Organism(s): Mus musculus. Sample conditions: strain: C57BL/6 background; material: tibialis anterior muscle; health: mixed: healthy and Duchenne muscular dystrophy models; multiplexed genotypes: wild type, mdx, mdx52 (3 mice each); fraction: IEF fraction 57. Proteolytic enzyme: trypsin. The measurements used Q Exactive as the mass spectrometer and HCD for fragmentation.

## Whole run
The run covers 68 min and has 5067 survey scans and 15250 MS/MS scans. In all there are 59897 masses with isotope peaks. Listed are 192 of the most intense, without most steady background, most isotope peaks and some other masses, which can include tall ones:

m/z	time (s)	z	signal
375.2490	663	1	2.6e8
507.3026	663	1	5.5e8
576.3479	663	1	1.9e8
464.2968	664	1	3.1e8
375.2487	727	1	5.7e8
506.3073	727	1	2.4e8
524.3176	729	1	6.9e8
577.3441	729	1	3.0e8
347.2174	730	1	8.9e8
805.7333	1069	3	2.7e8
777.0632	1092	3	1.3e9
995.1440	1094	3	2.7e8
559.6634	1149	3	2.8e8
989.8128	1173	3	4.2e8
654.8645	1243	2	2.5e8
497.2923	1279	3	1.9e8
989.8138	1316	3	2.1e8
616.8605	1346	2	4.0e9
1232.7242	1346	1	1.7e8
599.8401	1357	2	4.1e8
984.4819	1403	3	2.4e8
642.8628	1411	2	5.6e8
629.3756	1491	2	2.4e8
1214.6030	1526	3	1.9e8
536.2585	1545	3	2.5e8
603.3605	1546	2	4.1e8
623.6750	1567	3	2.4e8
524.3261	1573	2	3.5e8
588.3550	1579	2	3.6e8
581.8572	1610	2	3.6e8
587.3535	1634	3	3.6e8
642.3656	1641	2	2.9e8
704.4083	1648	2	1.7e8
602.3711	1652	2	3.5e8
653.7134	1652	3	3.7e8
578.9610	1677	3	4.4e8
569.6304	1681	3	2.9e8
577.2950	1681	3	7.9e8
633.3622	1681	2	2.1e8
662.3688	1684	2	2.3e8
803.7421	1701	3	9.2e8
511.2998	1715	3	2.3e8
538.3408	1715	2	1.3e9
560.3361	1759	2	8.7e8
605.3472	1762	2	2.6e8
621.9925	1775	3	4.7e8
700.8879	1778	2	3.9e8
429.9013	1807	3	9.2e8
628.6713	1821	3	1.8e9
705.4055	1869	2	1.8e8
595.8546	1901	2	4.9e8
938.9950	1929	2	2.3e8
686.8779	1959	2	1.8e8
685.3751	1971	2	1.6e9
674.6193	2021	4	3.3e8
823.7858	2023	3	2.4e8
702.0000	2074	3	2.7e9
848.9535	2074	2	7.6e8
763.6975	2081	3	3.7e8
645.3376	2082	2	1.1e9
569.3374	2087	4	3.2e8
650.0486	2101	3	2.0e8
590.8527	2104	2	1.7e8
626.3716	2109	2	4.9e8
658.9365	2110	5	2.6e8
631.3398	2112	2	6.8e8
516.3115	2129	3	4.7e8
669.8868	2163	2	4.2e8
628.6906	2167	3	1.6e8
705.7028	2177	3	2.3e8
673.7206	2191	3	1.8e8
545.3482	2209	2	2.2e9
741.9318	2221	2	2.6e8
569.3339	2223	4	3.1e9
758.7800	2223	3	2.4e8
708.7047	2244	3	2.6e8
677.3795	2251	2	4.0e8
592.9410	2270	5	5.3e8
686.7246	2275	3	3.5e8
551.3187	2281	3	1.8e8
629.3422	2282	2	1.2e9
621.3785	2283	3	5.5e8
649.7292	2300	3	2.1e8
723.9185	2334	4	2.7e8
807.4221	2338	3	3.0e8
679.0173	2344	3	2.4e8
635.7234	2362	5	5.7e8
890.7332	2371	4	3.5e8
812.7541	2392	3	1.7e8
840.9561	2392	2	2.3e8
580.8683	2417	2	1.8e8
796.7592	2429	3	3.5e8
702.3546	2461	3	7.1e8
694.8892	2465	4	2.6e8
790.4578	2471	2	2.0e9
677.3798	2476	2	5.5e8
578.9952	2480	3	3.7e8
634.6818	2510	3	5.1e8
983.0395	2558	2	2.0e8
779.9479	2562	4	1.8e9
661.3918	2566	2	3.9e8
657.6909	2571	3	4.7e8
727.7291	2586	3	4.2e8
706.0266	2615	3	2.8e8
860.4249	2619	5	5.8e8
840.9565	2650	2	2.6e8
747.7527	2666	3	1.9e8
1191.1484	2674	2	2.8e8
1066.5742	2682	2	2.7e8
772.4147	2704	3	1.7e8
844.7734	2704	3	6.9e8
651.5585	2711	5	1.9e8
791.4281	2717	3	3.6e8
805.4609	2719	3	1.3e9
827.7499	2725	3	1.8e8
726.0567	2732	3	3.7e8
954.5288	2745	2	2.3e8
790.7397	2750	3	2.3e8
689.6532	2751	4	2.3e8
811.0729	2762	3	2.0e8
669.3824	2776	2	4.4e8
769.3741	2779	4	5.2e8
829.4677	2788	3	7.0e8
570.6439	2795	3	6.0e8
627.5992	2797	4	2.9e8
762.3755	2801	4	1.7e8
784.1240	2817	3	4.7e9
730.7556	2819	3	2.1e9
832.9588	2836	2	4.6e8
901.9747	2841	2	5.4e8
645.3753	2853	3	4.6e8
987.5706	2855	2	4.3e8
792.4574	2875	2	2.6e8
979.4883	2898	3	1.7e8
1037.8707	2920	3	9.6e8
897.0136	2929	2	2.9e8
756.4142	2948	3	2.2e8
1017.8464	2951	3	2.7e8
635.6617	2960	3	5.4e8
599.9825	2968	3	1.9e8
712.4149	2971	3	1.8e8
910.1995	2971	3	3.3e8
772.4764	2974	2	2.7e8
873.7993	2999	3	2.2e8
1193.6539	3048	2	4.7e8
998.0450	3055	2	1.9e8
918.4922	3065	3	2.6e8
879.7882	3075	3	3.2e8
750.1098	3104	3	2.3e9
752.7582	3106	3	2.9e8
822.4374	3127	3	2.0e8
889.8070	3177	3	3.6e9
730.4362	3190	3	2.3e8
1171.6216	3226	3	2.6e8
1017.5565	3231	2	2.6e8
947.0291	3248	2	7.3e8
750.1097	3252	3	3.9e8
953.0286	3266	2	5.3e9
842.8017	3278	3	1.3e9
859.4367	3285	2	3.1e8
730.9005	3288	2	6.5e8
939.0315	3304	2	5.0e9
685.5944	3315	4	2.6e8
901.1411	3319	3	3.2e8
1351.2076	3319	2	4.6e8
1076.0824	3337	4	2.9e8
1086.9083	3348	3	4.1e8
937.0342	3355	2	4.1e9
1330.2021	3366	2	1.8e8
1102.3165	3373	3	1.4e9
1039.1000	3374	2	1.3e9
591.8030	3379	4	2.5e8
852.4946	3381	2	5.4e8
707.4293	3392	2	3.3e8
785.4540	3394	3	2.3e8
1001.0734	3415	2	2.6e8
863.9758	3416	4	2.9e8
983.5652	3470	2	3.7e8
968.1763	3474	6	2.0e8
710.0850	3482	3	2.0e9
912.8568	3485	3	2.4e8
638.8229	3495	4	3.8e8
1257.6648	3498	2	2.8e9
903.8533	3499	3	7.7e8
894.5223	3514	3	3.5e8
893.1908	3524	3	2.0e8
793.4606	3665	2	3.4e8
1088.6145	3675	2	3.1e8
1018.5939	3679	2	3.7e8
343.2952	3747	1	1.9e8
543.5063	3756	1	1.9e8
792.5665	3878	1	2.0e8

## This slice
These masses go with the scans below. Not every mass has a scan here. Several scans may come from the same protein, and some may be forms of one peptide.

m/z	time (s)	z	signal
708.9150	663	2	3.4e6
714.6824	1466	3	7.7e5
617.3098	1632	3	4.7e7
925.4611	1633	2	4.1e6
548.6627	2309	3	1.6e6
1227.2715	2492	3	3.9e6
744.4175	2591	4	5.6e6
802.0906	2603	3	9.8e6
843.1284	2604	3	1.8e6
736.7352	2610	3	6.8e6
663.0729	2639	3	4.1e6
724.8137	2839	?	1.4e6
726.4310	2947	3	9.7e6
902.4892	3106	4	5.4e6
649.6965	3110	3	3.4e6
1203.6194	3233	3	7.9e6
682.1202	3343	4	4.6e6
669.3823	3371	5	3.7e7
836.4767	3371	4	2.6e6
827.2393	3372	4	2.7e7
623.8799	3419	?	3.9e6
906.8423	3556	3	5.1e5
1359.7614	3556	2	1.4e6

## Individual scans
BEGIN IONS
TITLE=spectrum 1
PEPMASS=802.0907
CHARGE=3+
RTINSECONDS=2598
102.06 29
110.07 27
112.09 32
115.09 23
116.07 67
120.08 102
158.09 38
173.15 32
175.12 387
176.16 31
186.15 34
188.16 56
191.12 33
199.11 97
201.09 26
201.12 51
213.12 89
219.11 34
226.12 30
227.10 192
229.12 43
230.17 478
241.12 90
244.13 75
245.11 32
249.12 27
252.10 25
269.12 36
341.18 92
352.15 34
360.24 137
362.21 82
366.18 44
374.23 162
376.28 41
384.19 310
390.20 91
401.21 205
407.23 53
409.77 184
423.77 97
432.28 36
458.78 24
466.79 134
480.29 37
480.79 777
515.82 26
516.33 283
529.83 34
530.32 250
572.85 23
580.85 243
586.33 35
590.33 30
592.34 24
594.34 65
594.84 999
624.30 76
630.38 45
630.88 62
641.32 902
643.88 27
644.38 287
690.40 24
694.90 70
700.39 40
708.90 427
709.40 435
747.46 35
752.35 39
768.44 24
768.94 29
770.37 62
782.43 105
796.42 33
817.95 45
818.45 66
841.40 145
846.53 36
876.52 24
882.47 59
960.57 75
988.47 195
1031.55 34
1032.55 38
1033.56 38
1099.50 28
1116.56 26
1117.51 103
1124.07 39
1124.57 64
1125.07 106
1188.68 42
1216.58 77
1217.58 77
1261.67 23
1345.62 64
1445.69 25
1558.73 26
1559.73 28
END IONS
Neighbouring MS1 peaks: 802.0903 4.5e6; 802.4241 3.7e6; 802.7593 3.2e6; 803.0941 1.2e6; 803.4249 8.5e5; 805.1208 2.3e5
Candidates, best first:
  [TMT6plex]-C[Carbamidomethyl]K[TMT6plex]VNVEVEFAEPE[Methyl]PER | fairly high
Peak identities:
102.06  Imm-E
112.09  Imm-R-NH3
120.08  Imm-F
158.09  y1-NH3
175.12  y1
191.12  internal FA-CO
199.11  internal EP-CO
201.09  internal AE
201.12  internal VE-CO
213.12  internal PE[Methyl]-CO
219.11  internal FA
227.10  internal EP
229.12  internal VE
230.17  whole tag
241.12  internal PE[Methyl]
362.21  a1
374.23  b2(2+)
384.19  y3-NH3
390.20  b1
401.21  y3
423.77  b3(2+)
480.79  b4(2+)
530.32  b5(2+)
586.33  b6-NH3(2+)
594.84  b6(2+)
624.30  y5-NH3
641.32  y5
644.38  b7(2+)
708.90  b8(2+)
709.40  b8(2+) iso1
747.46  b2
752.35  y6-H2O
770.37  y6
782.43  b9(2+)
796.42  precursor-NH3(3+)
817.95  b10(2+)
818.45  b10(2+) iso1
841.40  y7
846.53  b3
882.47  b11(2+)
960.57  b4
988.47  y8
1099.50  y9-H2O
1117.51  y9
1188.68  b6
1216.58  y10
1217.58  y10 iso1
1345.62  y11
1558.73  y13
1559.73  y13 iso1

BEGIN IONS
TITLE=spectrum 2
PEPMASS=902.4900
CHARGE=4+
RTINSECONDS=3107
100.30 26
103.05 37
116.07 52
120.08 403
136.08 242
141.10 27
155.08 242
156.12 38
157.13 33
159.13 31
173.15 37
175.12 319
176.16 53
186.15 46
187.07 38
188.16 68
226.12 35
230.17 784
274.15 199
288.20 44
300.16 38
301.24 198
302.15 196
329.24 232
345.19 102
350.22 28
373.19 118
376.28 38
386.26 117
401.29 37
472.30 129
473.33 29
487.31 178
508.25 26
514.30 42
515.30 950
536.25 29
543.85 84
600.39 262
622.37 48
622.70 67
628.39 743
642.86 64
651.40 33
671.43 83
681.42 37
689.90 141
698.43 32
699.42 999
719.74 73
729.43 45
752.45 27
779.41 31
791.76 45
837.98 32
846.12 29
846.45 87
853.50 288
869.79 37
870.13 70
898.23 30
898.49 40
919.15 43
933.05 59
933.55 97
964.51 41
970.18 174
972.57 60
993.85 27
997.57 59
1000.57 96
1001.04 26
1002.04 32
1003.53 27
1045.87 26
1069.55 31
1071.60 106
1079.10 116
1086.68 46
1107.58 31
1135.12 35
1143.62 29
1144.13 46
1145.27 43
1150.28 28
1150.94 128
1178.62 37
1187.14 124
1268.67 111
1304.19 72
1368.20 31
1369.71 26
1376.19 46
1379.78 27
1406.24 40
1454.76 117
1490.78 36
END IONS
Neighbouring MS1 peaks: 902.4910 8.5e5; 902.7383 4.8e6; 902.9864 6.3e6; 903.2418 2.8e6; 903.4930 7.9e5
Candidates, best first:
  [TMT6plex]-VGEIAPGFAYSEYEK[TMT6plex]EYEK[TMT6plex]EQALIR | high
Peak identities:
120.08  Imm-F
136.08  Imm-Y
155.08  internal PG
175.12  y1
187.07  internal GE
226.12  internal APG
230.17  whole tag
288.20  y2
300.16  internal GEI
301.24  a1
302.15  internal PGF
329.24  b1
373.19  internal APGF
386.26  b2
401.29  y3
487.31  a3
515.30  b3
536.25  internal PGFAY
543.85  y7(2+)
600.39  y5
622.37  y11(3+)
622.70  y11(3+) iso1
628.39  b4
671.43  a5
681.42  b5-H2O
689.90  y9(2+)
699.42  b5
719.74  y13(3+)
729.43  y6
779.41  internal EYEK[TMT6plex]
791.76  y15(3+)
846.12  y16(3+)
853.50  b7
869.79  y17(3+)
870.13  y17(3+) iso1
898.23  precursor-NH3(4+)
898.49  precursor-NH3(4+) iso1
933.05  y11(2+)
933.55  y11(2+) iso1
970.18  y20(3+)
972.57  a8
993.85  y21(3+)
997.57  y12(2+)
1000.57  b8
1045.87  b21(3+)
1069.55  b22(3+)
1071.60  b9
1079.10  y13(2+)
1086.68  y7
1143.62  y14(2+)
1144.13  y14(2+) iso1
1178.62  y15-NH3(2+)
1187.14  y15(2+)
1268.67  y16(2+)
1304.19  y17(2+)
1406.24  y19(2+)
1454.76  y20(2+)

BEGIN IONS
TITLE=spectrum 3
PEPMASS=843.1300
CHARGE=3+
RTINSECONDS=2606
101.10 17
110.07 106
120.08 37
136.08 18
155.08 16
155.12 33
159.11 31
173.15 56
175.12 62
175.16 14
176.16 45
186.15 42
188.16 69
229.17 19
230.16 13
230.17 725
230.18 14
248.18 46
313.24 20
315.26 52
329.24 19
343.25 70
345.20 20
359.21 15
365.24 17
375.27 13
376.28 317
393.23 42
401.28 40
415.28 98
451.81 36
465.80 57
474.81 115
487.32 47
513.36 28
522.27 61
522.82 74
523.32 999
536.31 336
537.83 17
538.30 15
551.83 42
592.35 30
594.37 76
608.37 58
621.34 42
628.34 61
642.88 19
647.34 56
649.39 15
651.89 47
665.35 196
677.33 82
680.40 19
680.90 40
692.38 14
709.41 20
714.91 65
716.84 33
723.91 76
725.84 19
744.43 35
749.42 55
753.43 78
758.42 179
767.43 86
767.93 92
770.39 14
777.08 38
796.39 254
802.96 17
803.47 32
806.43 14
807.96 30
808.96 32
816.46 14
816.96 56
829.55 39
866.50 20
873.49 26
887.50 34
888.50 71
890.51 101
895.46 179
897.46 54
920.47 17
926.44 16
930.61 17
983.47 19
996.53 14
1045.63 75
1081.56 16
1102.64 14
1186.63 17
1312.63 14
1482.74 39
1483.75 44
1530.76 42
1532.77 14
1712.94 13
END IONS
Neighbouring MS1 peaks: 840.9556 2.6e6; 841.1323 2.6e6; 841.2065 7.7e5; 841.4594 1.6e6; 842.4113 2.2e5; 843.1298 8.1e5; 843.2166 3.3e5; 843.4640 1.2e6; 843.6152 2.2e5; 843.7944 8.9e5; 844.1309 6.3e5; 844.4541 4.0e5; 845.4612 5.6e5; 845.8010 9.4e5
Candidates, best first:
  [TMT6plex]-LK[TMT6plex]ETN[Deamidated]GLSGSSVVMEC[Carbamidomethyl]K[TMT6plex] | high
Peak identities:
230.17  whole tag
315.26  a1
343.25  b1
376.28  y1
415.28  b3(2+)
465.80  b4(2+)
523.32  b5(2+)
536.31  y2
551.83  b6(2+)
608.37  b7(2+)
642.88  b8-H2O(2+)
647.34  y3-H2O
651.89  b8(2+)
665.35  y3
680.40  b9(2+)
714.91  b10-H2O(2+)
723.91  b10(2+)
758.42  b11-H2O(2+)
767.43  b11(2+)
767.93  b11(2+) iso1
796.39  y4
807.96  b12-H2O(2+)
816.96  b12(2+)
829.55  b3
866.50  b13(2+)
895.46  y5
930.61  b4
996.53  b15(2+)
1045.63  b5
1081.56  y7
1102.64  b6
1482.74  y12
1483.75  y12 iso1

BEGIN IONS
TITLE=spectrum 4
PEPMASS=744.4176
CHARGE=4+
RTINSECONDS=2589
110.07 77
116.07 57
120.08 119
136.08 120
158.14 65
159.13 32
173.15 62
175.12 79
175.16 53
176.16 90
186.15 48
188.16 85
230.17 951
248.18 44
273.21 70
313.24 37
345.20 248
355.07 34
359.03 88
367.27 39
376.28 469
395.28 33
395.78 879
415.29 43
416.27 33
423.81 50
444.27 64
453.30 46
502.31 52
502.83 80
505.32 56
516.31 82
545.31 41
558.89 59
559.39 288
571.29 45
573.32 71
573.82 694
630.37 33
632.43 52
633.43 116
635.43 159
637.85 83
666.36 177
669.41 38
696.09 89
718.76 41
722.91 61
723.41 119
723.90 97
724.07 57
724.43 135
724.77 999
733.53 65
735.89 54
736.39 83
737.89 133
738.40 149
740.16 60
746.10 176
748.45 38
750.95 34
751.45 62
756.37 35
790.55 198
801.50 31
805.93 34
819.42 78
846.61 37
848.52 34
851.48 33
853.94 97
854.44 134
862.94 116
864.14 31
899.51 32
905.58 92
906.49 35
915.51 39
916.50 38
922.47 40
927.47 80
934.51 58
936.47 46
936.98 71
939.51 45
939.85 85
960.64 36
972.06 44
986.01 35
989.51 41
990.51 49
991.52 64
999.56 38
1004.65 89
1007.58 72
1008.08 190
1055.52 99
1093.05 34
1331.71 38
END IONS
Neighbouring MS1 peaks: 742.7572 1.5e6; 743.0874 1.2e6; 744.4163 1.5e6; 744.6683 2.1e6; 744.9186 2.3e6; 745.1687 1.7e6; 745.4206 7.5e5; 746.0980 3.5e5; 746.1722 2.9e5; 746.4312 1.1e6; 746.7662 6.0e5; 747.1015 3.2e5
Candidates, best first:
  [TMT6plex]-DVTK[TMT6plex]EDQGE[Methyl]YSFVVDGK[TMT6plex]K[TMT6plex] | fairly high
Peak identities:
120.08  Imm-F
136.08  Imm-Y
230.17  whole tag
345.20  b1
367.27  y2(2+)
376.28  y1
395.78  y3(2+)
415.29  internal GK[TMT6plex]
416.27  a2
444.27  b2
453.30  y4(2+)
502.83  y5(2+)
516.31  b5(2+)
545.31  b3
573.82  b6(2+)
637.85  b7(2+)
666.36  b8(2+)
669.41  y8(2+)
733.53  y2
737.89  b9(2+)
738.40  b9(2+) iso1
740.16  precursor-NH3(4+)
750.95  y9(2+)
751.45  y9(2+) iso1
790.55  y3
819.42  b10(2+)
853.94  b11-H2O(2+)
854.44  b11-H2O(2+) iso1
862.94  b11(2+)
905.58  y4
927.47  b12-H2O(2+)
936.47  b12(2+)
936.98  b12(2+) iso1
986.01  b13(2+)
1004.65  y5
1093.05  b15(2+)
1331.71  b8

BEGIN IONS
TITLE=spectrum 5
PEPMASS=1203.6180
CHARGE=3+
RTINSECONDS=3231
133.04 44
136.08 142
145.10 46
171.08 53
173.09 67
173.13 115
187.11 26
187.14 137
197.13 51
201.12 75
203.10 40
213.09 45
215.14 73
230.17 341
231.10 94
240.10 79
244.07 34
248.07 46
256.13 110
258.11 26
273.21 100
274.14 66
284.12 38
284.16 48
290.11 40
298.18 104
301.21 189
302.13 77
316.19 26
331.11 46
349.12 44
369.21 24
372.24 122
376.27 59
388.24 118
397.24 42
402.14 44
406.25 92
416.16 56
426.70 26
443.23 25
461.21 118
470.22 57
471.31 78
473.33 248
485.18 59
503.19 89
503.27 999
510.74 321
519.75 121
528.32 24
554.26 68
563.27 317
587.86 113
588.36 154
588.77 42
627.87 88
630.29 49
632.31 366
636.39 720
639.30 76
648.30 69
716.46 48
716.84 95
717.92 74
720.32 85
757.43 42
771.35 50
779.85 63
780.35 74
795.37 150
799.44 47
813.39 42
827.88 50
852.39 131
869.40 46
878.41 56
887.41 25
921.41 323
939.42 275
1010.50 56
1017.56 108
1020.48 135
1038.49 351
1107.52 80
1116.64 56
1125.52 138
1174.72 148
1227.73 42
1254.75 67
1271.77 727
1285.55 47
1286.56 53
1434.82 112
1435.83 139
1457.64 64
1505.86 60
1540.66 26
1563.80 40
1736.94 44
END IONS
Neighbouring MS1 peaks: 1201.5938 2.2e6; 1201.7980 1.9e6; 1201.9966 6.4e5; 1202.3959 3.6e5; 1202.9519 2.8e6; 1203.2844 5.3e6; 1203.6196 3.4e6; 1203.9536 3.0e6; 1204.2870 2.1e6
Candidates, best first:
  [TMT6plex]-ASN[Deamidated]EYGSVSC[Carbamidomethyl]TATLTVTEAYPPTFLSRPK[TMT6plex] via the M+2 peak | fairly high
Peak identities:
133.04  Imm-C(cam)
136.08  Imm-Y
145.10  internal TA-CO
173.09  internal TA
173.13  internal TV-CO
187.11  internal SV
187.14  internal TL-CO
197.13  internal TL-H2O
201.12  internal TV
203.10  internal TE-CO
213.09  internal TE-H2O
215.14  internal TL
230.17  whole tag
231.10  internal TE
248.07  internal SC[Carbamidomethyl]
256.13  internal SVS-H2O
273.21  a1
274.14  internal SVS
284.12  internal TEA-H2O
298.18  internal TLT-H2O
301.21  b1
302.13  internal TEA
316.19  internal TLT
331.11  internal SC[Carbamidomethyl]T-H2O
349.12  internal SC[Carbamidomethyl]T
376.27  y1
388.24  b2
443.23  internal PPTF
473.33  y2
503.27  b3
587.86  y8(2+)
588.36  y8(2+) iso1
627.87  y9-NH3(2+)
632.31  b4
636.39  y9(2+)
716.46  y4
717.92  y10(2+)
795.37  b5
852.39  b6
921.41  b7-H2O
939.42  b7
1010.50  a8
1020.48  b8-H2O
1038.49  b8
1107.52  b9-H2O
1125.52  b9
1174.72  y8
1254.75  y9-NH3
1271.77  y9
1285.55  b10
1286.56  b10 iso1
1434.82  y10
1435.83  y10 iso1
1457.64  b12
1505.86  y11

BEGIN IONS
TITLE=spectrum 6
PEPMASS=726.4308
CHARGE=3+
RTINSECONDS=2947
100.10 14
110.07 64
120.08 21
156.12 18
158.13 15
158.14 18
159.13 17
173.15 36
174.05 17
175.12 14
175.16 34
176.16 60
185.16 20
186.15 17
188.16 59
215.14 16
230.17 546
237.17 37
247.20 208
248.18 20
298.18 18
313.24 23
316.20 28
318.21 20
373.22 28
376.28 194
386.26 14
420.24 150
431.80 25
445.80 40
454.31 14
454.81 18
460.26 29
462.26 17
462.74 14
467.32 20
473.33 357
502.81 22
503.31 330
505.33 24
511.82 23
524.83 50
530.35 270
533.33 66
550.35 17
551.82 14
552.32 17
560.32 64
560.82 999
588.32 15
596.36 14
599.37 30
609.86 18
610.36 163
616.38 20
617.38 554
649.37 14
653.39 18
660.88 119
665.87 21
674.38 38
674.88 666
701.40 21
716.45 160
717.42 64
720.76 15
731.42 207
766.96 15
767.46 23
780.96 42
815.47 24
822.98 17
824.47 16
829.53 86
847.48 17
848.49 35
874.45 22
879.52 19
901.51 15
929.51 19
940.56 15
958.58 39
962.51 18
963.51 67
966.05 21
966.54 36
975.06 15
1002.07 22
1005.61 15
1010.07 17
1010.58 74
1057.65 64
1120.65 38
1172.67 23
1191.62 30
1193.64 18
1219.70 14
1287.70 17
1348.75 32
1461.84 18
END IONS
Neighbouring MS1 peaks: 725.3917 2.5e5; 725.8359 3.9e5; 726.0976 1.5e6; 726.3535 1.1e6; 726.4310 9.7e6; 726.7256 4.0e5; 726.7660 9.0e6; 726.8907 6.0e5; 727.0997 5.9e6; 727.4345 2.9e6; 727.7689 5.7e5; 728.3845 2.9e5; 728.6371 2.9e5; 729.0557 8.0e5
Candidates, best first:
  [TMT6plex]-W[Trp->Kynurenin]LK[TMT6plex]DDVELVSGPK[TMT6plex] | fairly high
Peak identities:
230.17  whole tag
237.17  y2(2+)
376.28  y1
420.24  b1
445.80  b3(2+)
473.33  y2
503.31  b4(2+)
505.33  a2
530.35  y3
533.33  b2
551.82  b5-H2O(2+)
552.32  b5-H2O(2+) iso1
560.82  b5(2+)
588.32  internal K[TMT6plex]DD
599.37  y4-H2O
610.36  b6(2+)
617.38  y4
665.87  b7-H2O(2+)
674.88  b7(2+)
701.40  internal LK[TMT6plex]DD
716.45  y5
720.76  precursor-NH3(3+)
731.42  b8(2+)
780.96  b9(2+)
815.47  b10-H2O(2+)
822.98  y11(2+)
824.47  b10(2+)
829.53  y6
879.52  y12(2+)
901.51  b12(2+)
940.56  y7-H2O
958.58  y7
1005.61  b4
1057.65  y8
1120.65  b5
1172.67  y9
1219.70  b6
1287.70  y10
1348.75  b7
1461.84  b8

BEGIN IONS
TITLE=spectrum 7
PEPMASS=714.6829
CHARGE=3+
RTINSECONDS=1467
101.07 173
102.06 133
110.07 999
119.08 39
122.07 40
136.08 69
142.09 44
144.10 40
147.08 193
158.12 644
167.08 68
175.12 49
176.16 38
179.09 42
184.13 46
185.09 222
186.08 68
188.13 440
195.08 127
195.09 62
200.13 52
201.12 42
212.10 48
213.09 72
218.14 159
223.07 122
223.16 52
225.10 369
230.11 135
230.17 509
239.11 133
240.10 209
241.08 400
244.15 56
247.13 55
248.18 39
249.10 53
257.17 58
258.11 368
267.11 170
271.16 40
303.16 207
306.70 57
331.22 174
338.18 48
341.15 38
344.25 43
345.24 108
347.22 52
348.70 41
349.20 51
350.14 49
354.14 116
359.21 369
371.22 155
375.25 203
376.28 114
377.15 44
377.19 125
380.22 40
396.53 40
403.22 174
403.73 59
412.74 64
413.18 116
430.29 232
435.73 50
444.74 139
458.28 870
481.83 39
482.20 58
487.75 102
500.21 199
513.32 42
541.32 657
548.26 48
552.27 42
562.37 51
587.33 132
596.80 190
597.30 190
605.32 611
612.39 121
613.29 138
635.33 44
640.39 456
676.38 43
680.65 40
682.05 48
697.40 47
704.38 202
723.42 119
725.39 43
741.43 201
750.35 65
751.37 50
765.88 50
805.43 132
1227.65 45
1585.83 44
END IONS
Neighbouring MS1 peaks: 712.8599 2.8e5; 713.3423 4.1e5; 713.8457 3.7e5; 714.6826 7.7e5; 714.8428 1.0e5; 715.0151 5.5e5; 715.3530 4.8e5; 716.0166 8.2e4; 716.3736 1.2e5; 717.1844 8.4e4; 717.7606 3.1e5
Candidates, best first:
  [TMT6plex]-EVM[Oxidation]VTTQEQTHISHEQ | high
Peak identities:
101.07  Imm-Q
102.06  Imm-E
110.07  Imm-H
147.08  y1
230.17  whole tag
258.11  y2-H2O
331.22  a1
338.18  internal HIS
354.14  internal SHE
359.21  b1
413.18  y3
430.29  a2
458.28  b2
482.20  y4-H2O
500.21  y4
541.32  b3-CH4SO
605.32  b3
613.29  y5
640.39  b4-CH4SO
676.38  a4
704.38  b4
741.43  b5-CH4SO
750.35  y6
805.43  b5
1227.65  b9-CH4SO

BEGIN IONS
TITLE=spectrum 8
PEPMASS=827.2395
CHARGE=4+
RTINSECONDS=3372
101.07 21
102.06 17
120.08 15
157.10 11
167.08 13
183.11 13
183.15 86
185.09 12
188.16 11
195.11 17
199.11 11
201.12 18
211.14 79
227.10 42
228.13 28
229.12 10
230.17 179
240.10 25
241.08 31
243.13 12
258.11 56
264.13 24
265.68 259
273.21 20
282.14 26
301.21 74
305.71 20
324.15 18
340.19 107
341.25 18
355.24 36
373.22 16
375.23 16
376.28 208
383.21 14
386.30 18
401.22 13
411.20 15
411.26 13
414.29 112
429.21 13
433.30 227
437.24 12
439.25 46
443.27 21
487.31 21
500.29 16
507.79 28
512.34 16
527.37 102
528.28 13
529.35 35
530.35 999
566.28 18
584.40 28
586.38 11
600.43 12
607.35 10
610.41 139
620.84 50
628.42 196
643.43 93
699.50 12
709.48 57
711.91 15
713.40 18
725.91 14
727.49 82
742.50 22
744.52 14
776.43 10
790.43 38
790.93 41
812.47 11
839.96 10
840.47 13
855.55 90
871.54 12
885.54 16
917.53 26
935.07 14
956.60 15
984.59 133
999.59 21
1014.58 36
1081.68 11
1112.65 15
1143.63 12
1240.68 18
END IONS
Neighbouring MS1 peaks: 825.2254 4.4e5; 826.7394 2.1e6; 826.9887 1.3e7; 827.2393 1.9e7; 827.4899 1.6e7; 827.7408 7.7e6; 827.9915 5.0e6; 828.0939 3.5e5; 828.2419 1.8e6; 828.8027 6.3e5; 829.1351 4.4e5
Candidates, best first:
  [TMT6plex]-ALLTVQEPPSFVK[TMT6plex]EPEPLEVLPGK[TMT6plex] via the M+1 peak | high
Peak identities:
101.07  Imm-Q
102.06  Imm-E
120.08  Imm-F
157.10  internal PS-CO
167.08  internal PS-H2O
183.11  internal TV-H2O
183.15  internal PL-CO
185.09  internal PS
195.11  internal PP
199.11  internal EP-CO
201.12  internal TV
211.14  internal PL
227.10  internal EP
228.13  internal VQ
229.12  internal EV
230.17  whole tag
240.10  internal QE-H2O
243.13  internal LE
258.11  internal QE
264.13  internal PPS-H2O
265.68  y3(2+)
273.21  a1
282.14  internal PPS
301.21  b1
324.15  internal EPP
340.19  internal EPL
376.28  y1
386.30  a2
414.29  b2
429.21  internal PPSF
433.30  y2
437.24  internal PEPL
439.25  internal PLEV
487.31  internal K[TMT6plex]E
512.34  y3-H2O
527.37  b3
528.28  internal PPSFV
530.35  y3
566.28  internal PEPLE
586.38  internal VK[TMT6plex]E
600.43  a4
610.41  b4-H2O
628.42  b4
643.43  y4
699.50  a5
709.48  b5-H2O
713.40  internal K[TMT6plex]EPE
727.49  b5
742.50  y5
855.55  b6
871.54  y6
885.54  internal PPSFVK[TMT6plex]
917.53  internal PSFVK[TMT6plex]E
935.07  b13(2+)
956.60  a7
984.59  b7
999.59  b14(2+)
1081.68  y8

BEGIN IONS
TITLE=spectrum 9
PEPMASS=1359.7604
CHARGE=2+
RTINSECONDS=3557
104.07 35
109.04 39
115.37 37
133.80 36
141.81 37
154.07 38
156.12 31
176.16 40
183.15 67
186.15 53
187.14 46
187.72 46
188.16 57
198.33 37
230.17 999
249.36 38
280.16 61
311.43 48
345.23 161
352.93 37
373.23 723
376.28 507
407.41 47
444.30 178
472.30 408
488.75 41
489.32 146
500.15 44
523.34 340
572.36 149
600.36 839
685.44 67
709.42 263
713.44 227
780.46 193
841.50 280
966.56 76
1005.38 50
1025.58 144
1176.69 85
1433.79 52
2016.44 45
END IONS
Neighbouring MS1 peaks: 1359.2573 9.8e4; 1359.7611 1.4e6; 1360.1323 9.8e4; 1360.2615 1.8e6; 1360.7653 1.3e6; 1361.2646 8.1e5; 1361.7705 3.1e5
Candidates, best first:
  [TMT6plex]-E[Methyl]VQLQTTIEGAEPISVAWFK[TMT6plex] | fairly high
Peak identities:
230.17  whole tag
345.23  a1
373.23  b1
376.28  y1
444.30  a2
472.30  b2
523.34  y2
572.36  a3
600.36  b3
685.44  a4
709.42  y3
713.44  b4
780.46  y4
841.50  b5
966.56  y6
1025.58  b7-H2O
1176.69  y8
1433.79  y11

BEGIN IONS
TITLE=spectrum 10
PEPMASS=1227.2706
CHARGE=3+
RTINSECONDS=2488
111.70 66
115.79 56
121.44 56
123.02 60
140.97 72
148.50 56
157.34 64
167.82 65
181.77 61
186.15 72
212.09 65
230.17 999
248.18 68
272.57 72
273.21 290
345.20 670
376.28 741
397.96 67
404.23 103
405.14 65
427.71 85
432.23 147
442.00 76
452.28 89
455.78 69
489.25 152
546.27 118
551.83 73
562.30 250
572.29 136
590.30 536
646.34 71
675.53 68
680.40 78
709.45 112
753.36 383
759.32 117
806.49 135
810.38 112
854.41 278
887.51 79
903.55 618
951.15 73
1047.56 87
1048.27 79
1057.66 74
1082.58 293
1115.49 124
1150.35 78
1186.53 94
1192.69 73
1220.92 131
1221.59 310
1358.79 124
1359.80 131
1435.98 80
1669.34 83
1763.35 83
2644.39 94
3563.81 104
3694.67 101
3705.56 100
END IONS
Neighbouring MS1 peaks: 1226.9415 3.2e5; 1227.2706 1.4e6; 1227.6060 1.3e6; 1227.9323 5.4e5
Candidates, best first:
  [TMT6plex]-DSGTYTC[Carbamidomethyl]TASNEAGSSSSSAAVAVREPPSFVK[TMT6plex] via the M+1 peak | fairly high
Peak identities:
230.17  whole tag
345.20  b1
376.28  y1
404.23  a2
432.23  b2
452.28  y6(2+)
489.25  b3
562.30  a4
572.29  b4-H2O
590.30  b4
709.45  y4
753.36  b5
806.49  y5
854.41  b6
887.51  y15(2+)
903.55  y6
1115.49  b8
1186.53  b9
1220.92  precursor-H2O(3+)
1358.79  y10
1359.80  y10 iso1

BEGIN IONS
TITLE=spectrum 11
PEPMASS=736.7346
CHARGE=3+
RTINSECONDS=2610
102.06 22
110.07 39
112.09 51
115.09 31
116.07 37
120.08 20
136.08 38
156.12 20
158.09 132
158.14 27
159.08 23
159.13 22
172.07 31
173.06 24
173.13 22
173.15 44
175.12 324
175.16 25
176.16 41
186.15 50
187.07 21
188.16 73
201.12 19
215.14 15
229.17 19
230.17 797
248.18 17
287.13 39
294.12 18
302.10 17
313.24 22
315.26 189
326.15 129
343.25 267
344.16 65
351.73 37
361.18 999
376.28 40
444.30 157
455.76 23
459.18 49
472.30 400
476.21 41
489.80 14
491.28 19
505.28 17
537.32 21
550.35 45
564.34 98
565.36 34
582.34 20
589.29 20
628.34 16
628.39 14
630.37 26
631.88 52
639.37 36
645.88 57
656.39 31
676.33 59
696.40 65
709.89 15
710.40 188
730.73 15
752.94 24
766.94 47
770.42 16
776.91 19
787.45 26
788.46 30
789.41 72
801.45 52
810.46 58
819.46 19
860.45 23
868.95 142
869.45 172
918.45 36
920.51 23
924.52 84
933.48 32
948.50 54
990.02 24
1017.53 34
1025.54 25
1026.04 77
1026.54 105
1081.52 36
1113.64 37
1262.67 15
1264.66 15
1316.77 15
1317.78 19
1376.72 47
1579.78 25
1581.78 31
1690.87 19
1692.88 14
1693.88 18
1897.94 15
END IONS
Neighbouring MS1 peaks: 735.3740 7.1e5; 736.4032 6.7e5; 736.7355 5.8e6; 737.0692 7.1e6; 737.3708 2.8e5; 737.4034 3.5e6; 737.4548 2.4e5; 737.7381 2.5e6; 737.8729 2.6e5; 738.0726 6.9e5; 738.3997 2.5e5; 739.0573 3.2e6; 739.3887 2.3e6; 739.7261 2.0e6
Candidates, best first: unidentified

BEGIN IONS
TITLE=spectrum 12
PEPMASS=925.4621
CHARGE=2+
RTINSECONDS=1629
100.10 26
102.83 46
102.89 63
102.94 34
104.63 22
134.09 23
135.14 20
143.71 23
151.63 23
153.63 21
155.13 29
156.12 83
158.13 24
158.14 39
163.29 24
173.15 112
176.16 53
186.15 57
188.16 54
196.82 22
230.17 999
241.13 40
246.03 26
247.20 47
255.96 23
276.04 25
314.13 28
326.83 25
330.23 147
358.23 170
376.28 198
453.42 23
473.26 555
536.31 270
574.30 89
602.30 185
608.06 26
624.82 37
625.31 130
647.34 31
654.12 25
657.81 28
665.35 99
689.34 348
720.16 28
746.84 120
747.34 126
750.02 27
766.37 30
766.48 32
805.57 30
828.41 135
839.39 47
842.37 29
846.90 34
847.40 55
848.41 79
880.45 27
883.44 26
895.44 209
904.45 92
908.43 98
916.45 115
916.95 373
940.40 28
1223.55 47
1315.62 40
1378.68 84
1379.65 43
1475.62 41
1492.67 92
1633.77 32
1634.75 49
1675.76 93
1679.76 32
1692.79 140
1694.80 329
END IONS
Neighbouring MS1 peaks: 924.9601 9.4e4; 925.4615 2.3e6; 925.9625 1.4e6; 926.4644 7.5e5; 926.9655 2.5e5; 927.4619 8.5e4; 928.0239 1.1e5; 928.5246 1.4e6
Candidates, best first:
  [TMT6plex]-QDEYTRYEC[Carbamidomethyl]K[TMT6plex] | high
Peak identities:
230.17  whole tag
330.23  a1
358.23  b1
376.28  y1
473.26  b2
536.31  y2
574.30  a3
602.30  b3
624.82  y7(2+)
647.34  y3-H2O
657.81  b8(2+)
665.35  y3
689.34  y8(2+)
828.41  y4
916.45  precursor-H2O(2+)
916.95  precursor-NH3(2+)

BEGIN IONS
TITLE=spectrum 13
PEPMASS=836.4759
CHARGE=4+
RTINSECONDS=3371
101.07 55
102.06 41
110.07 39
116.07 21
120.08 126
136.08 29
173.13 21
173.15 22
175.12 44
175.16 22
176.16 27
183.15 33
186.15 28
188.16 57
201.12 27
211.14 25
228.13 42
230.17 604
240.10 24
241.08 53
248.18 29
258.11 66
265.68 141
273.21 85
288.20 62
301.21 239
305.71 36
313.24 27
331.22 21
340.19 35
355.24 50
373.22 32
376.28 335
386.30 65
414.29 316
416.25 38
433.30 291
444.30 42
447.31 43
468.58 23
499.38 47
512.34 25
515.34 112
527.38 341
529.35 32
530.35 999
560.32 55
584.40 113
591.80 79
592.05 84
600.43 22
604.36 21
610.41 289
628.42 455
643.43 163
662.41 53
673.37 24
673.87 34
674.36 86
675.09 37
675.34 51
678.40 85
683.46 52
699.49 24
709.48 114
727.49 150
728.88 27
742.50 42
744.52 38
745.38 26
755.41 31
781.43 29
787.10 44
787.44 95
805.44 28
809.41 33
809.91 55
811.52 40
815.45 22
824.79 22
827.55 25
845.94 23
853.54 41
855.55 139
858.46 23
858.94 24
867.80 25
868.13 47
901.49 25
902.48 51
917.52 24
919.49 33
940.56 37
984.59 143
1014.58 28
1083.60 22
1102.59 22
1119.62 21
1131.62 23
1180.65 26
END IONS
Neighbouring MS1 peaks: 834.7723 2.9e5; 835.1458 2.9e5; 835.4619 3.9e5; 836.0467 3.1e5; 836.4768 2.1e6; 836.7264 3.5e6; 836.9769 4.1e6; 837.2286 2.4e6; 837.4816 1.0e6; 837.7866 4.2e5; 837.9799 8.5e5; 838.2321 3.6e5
Candidates, best first:
  [TMT6plex]-ALLTVQEPPSFVK[TMT6plex]EPEPLEVLPGK[TMT6plex] + a calcium ion in place of two protons (+37.947 Da) (site open) | fairly high
Peak identities:
101.07  Imm-Q
102.06  Imm-E
120.08  Imm-F
173.13  internal TV-CO
183.15  internal PL-CO
201.12  internal TV
211.14  internal PL
228.13  internal VQ
230.17  whole tag
240.10  internal QE-H2O
258.11  internal QE
265.68  y3(2+)
273.21  a1
301.21  b1
340.19  internal EPL
376.28  y1
386.30  a2
414.29  b2
433.30  y2
499.38  a3
512.34  y3-H2O
527.38  b3
530.35  y3
560.32  y8(2+)
600.43  a4
610.41  b4-H2O
628.42  b4
643.43  y4
673.37  y10(2+)
673.87  y10(2+) iso1
699.49  a5
709.48  b5-H2O
727.49  b5
728.88  y11-H2O(2+)
742.50  y5
787.10  y17(3+)
787.44  y17(3+) iso1
827.55  a6
855.55  b6
917.52  internal PSFVK[TMT6plex]E
984.59  b7
1119.62  y8
1131.62  y16(2+)

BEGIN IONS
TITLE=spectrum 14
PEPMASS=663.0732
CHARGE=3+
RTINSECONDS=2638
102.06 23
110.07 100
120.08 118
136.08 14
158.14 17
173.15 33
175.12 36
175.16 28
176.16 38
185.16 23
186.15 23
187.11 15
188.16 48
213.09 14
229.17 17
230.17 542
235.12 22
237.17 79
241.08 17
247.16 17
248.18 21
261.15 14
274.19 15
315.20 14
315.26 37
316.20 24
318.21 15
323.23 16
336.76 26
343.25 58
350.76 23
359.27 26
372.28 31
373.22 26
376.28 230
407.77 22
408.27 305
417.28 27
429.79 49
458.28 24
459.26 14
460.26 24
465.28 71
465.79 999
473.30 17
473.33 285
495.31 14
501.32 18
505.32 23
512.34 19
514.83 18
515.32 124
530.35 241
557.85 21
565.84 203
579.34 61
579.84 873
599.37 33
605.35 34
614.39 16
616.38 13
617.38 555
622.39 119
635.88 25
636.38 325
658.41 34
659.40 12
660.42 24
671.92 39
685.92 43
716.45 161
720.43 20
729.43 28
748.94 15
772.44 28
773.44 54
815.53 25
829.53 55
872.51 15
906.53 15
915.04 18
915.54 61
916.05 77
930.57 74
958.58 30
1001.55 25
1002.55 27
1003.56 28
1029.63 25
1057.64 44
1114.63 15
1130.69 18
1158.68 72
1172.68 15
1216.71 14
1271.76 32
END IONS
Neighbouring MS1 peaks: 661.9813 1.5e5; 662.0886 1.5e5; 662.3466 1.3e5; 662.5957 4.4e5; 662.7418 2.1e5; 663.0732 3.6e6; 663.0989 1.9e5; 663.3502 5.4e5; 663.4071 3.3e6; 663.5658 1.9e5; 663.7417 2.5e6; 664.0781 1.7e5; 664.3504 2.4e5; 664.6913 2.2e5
Compared with scan 6, the neutral mass is about 190.07 Da lighter. Recurring here: scan 6's y2(2+), y3, y4, y5, y6, y7, y8 and y9. Moved by the same mass, divided by the ion's charge: that scan's b2 to 343.25 (b1 here), b3(2+) to 350.76 (b2(2+) here), b4 to 815.53 (b3 here), b4(2+) to 408.27 (b3(2+) here), b5 to 930.57 (b4 here).
Candidates, best first:
  [TMT6plex]-LK[TMT6plex]DDVELVSGPK[TMT6plex] | high
Peak identities:
102.06  Imm-E
187.11  internal VS
230.17  whole tag
237.17  y2(2+)
315.26  a1
343.25  b1
350.76  b2(2+)
376.28  y1
408.27  b3(2+)
465.79  b4(2+)
473.30  internal K[TMT6plex]D
473.33  y2
512.34  y3-H2O
515.32  b5(2+)
530.35  y3
579.84  b6(2+)
599.37  y4-H2O
617.38  y4
636.38  b7(2+)
685.92  b8(2+)
716.45  y5
720.43  b9-H2O(2+)
729.43  b9(2+)
748.94  b10-H2O(2+)
815.53  b3
829.53  y6
930.57  b4
958.58  y7
1029.63  b5
1057.64  y8
1130.69  a6
1158.68  b6
1172.68  y9
1271.76  b7

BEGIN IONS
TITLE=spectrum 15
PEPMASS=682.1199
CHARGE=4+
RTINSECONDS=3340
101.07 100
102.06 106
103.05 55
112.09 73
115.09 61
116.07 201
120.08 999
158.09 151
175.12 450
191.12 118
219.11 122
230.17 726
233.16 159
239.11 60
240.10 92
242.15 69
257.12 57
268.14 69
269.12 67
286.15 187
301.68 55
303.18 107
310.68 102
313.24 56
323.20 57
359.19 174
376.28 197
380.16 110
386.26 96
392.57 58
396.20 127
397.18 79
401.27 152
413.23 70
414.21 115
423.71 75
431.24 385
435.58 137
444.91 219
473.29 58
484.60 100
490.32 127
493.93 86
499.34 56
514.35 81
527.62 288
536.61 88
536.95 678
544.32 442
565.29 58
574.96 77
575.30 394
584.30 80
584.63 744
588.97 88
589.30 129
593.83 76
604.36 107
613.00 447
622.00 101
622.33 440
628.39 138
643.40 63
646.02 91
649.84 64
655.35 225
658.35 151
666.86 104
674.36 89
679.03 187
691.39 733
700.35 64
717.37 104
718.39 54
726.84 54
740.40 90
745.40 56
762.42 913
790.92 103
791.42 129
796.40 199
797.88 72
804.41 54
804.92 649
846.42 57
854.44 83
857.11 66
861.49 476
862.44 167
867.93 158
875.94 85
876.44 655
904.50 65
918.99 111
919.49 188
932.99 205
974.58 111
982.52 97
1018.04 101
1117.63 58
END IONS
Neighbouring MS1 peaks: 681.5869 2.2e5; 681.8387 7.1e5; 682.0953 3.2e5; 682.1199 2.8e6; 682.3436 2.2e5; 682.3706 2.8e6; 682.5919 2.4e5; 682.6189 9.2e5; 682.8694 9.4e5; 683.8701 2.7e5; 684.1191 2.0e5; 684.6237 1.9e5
Candidates, best first:
  [TMT6plex]-SERDEK[TMT6plex]EFEE[Methyl]LVAFIQQR | fairly high
Peak identities:
101.07  Imm-Q
102.06  Imm-E
112.09  Imm-R-NH3
120.08  Imm-F
158.09  y1-NH3
175.12  y1
191.12  internal AF-CO
219.11  internal AF
230.17  whole tag
242.15  internal IQ
257.12  internal QQ
286.15  y2-NH3
301.68  b3(2+)
303.18  y2
359.19  b4(2+)
413.23  y3-H2O
414.21  y3-NH3
423.71  b5(2+)
431.24  y3
444.91  b7(3+)
493.93  b8(3+)
536.95  b9(3+)
544.32  y4
584.63  b10(3+)
593.83  b6-NH3(2+)
622.33  b11(3+)
655.35  b12(3+)
658.35  b7-NH3(2+)
666.86  b7(2+)
674.36  y5-NH3
679.03  b13(3+)
691.39  y5
700.35  b4-NH3
717.37  b4
740.40  b8(2+)
745.40  y6-NH3
762.42  y6
796.40  b9-NH3(2+)
804.92  b9(2+)
846.42  b5
861.49  y7
867.93  b10-NH3(2+)
876.44  b10(2+)
932.99  b11(2+)
974.58  y8
982.52  b12(2+)
1018.04  b13(2+)
1117.63  y9

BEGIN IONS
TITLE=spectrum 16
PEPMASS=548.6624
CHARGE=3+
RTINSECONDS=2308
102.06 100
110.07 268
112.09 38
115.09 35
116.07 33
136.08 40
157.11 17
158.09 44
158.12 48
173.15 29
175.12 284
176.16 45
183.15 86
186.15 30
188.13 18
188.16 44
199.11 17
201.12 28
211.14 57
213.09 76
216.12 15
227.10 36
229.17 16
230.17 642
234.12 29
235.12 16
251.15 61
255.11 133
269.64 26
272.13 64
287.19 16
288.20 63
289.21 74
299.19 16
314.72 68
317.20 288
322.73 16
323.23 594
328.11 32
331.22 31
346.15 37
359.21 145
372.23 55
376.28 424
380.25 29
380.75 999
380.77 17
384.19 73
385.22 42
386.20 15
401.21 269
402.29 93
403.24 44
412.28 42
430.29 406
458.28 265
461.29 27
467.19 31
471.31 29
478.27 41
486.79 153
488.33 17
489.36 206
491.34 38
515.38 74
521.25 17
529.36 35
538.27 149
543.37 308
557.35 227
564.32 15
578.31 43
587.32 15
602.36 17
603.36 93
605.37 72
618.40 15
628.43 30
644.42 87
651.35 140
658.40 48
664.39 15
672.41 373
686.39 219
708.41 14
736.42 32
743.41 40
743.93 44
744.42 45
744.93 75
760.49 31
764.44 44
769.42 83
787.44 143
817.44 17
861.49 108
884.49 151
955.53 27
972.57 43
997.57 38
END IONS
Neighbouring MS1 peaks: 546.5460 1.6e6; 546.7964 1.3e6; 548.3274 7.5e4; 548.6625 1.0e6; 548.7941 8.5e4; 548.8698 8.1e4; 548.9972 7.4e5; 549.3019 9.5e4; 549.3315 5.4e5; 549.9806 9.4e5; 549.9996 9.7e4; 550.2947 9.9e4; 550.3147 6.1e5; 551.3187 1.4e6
Candidates, best first:
  [TMT6plex]-SLLEPDDRIK[TMT6plex] | high
Peak identities:
102.06  Imm-E
112.09  Imm-R-NH3
199.11  internal EP-CO
213.09  internal PD
227.10  internal EP
230.17  whole tag
272.13  internal DR
289.21  a1
314.72  y3-NH3(2+)
317.20  b1
323.23  y3(2+)
328.11  internal PDD
372.23  y4-NH3(2+)
376.28  y1
380.75  y4(2+)
385.22  internal DRI
402.29  a2
412.28  b2-H2O
430.29  b2
478.27  y6-NH3(2+)
486.79  y6(2+)
489.36  y2
515.38  a3
543.37  b3
578.31  b8(2+)
628.43  y3-NH3
644.42  a4
664.39  y9(2+)
672.41  b4
760.49  y4
884.49  b6
955.53  y6-NH3
972.57  y6

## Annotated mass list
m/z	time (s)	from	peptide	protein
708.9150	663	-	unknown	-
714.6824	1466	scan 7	[TMT6plex]-EVM[Oxidation]VTTQEQTHISHEQ	Ttn
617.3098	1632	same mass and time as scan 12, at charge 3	[TMT6plex]-QDEYTRYEC[Carbamidomethyl]K[TMT6plex]	Ttn
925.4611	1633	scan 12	[TMT6plex]-QDEYTRYEC[Carbamidomethyl]K[TMT6plex]	Ttn
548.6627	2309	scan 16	[TMT6plex]-SLLEPDDRIK[TMT6plex]	a variant or close relative of Ttn
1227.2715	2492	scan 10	[TMT6plex]-DSGTYTC[Carbamidomethyl]TASNEAGSSSSSAAVAVREPPSFVK[TMT6plex] via the M+1 peak	Ttn
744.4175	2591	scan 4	[TMT6plex]-DVTK[TMT6plex]EDQGE[Methyl]YSFVVDGK[TMT6plex]K[TMT6plex]	Ttn
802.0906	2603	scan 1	[TMT6plex]-C[Carbamidomethyl]K[TMT6plex]VNVEVEFAEPE[Methyl]PER	Ttn
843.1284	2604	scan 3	[TMT6plex]-LK[TMT6plex]ETN[Deamidated]GLSGSSVVMEC[Carbamidomethyl]K[TMT6plex]	Ttn
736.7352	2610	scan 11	unknown	-
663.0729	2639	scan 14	[TMT6plex]-LK[TMT6plex]DDVELVSGPK[TMT6plex]	Ttn
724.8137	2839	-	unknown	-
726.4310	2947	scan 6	[TMT6plex]-W[Trp->Kynurenin]LK[TMT6plex]DDVELVSGPK[TMT6plex]	Ttn
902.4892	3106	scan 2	[TMT6plex]-VGEIAPGFAYSEYEK[TMT6plex]EYEK[TMT6plex]EQALIR	Ttn
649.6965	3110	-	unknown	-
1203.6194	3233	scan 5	[TMT6plex]-ASN[Deamidated]EYGSVSC[Carbamidomethyl]TATLTVTEAYPPTFLSRPK[TMT6plex] via the M+2 peak	Ttn
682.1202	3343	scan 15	[TMT6plex]-SERDEK[TMT6plex]EFEE[Methyl]LVAFIQQR	Ttn
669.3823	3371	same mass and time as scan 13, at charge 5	[TMT6plex]-ALLTVQEPPSFVK[TMT6plex]EPEPLEVLPGK[TMT6plex] plus a calcium ion in place of two protons (+37.947 Da), site not determined	Ttn
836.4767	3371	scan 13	[TMT6plex]-ALLTVQEPPSFVK[TMT6plex]EPEPLEVLPGK[TMT6plex] with a calcium ion in place of two protons (+37.947 Da); the site is not settled	Ttn
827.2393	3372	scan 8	[TMT6plex]-ALLTVQEPPSFVK[TMT6plex]EPEPLEVLPGK[TMT6plex] via the M+1 peak	Ttn
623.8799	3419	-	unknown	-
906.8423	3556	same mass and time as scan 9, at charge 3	[TMT6plex]-E[Methyl]VQLQTTIEGAEPISVAWFK[TMT6plex]	Ttn
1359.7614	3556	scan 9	[TMT6plex]-E[Methyl]VQLQTTIEGAEPISVAWFK[TMT6plex]	Ttn

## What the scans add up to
- Scans 1, 2, 3, 4, 5, 6, 7, 8, 9, 10, 12, 13, 14, 15 and 16: 14 peptides of Titin (Ttn, A2ASS6) or of its close relatives.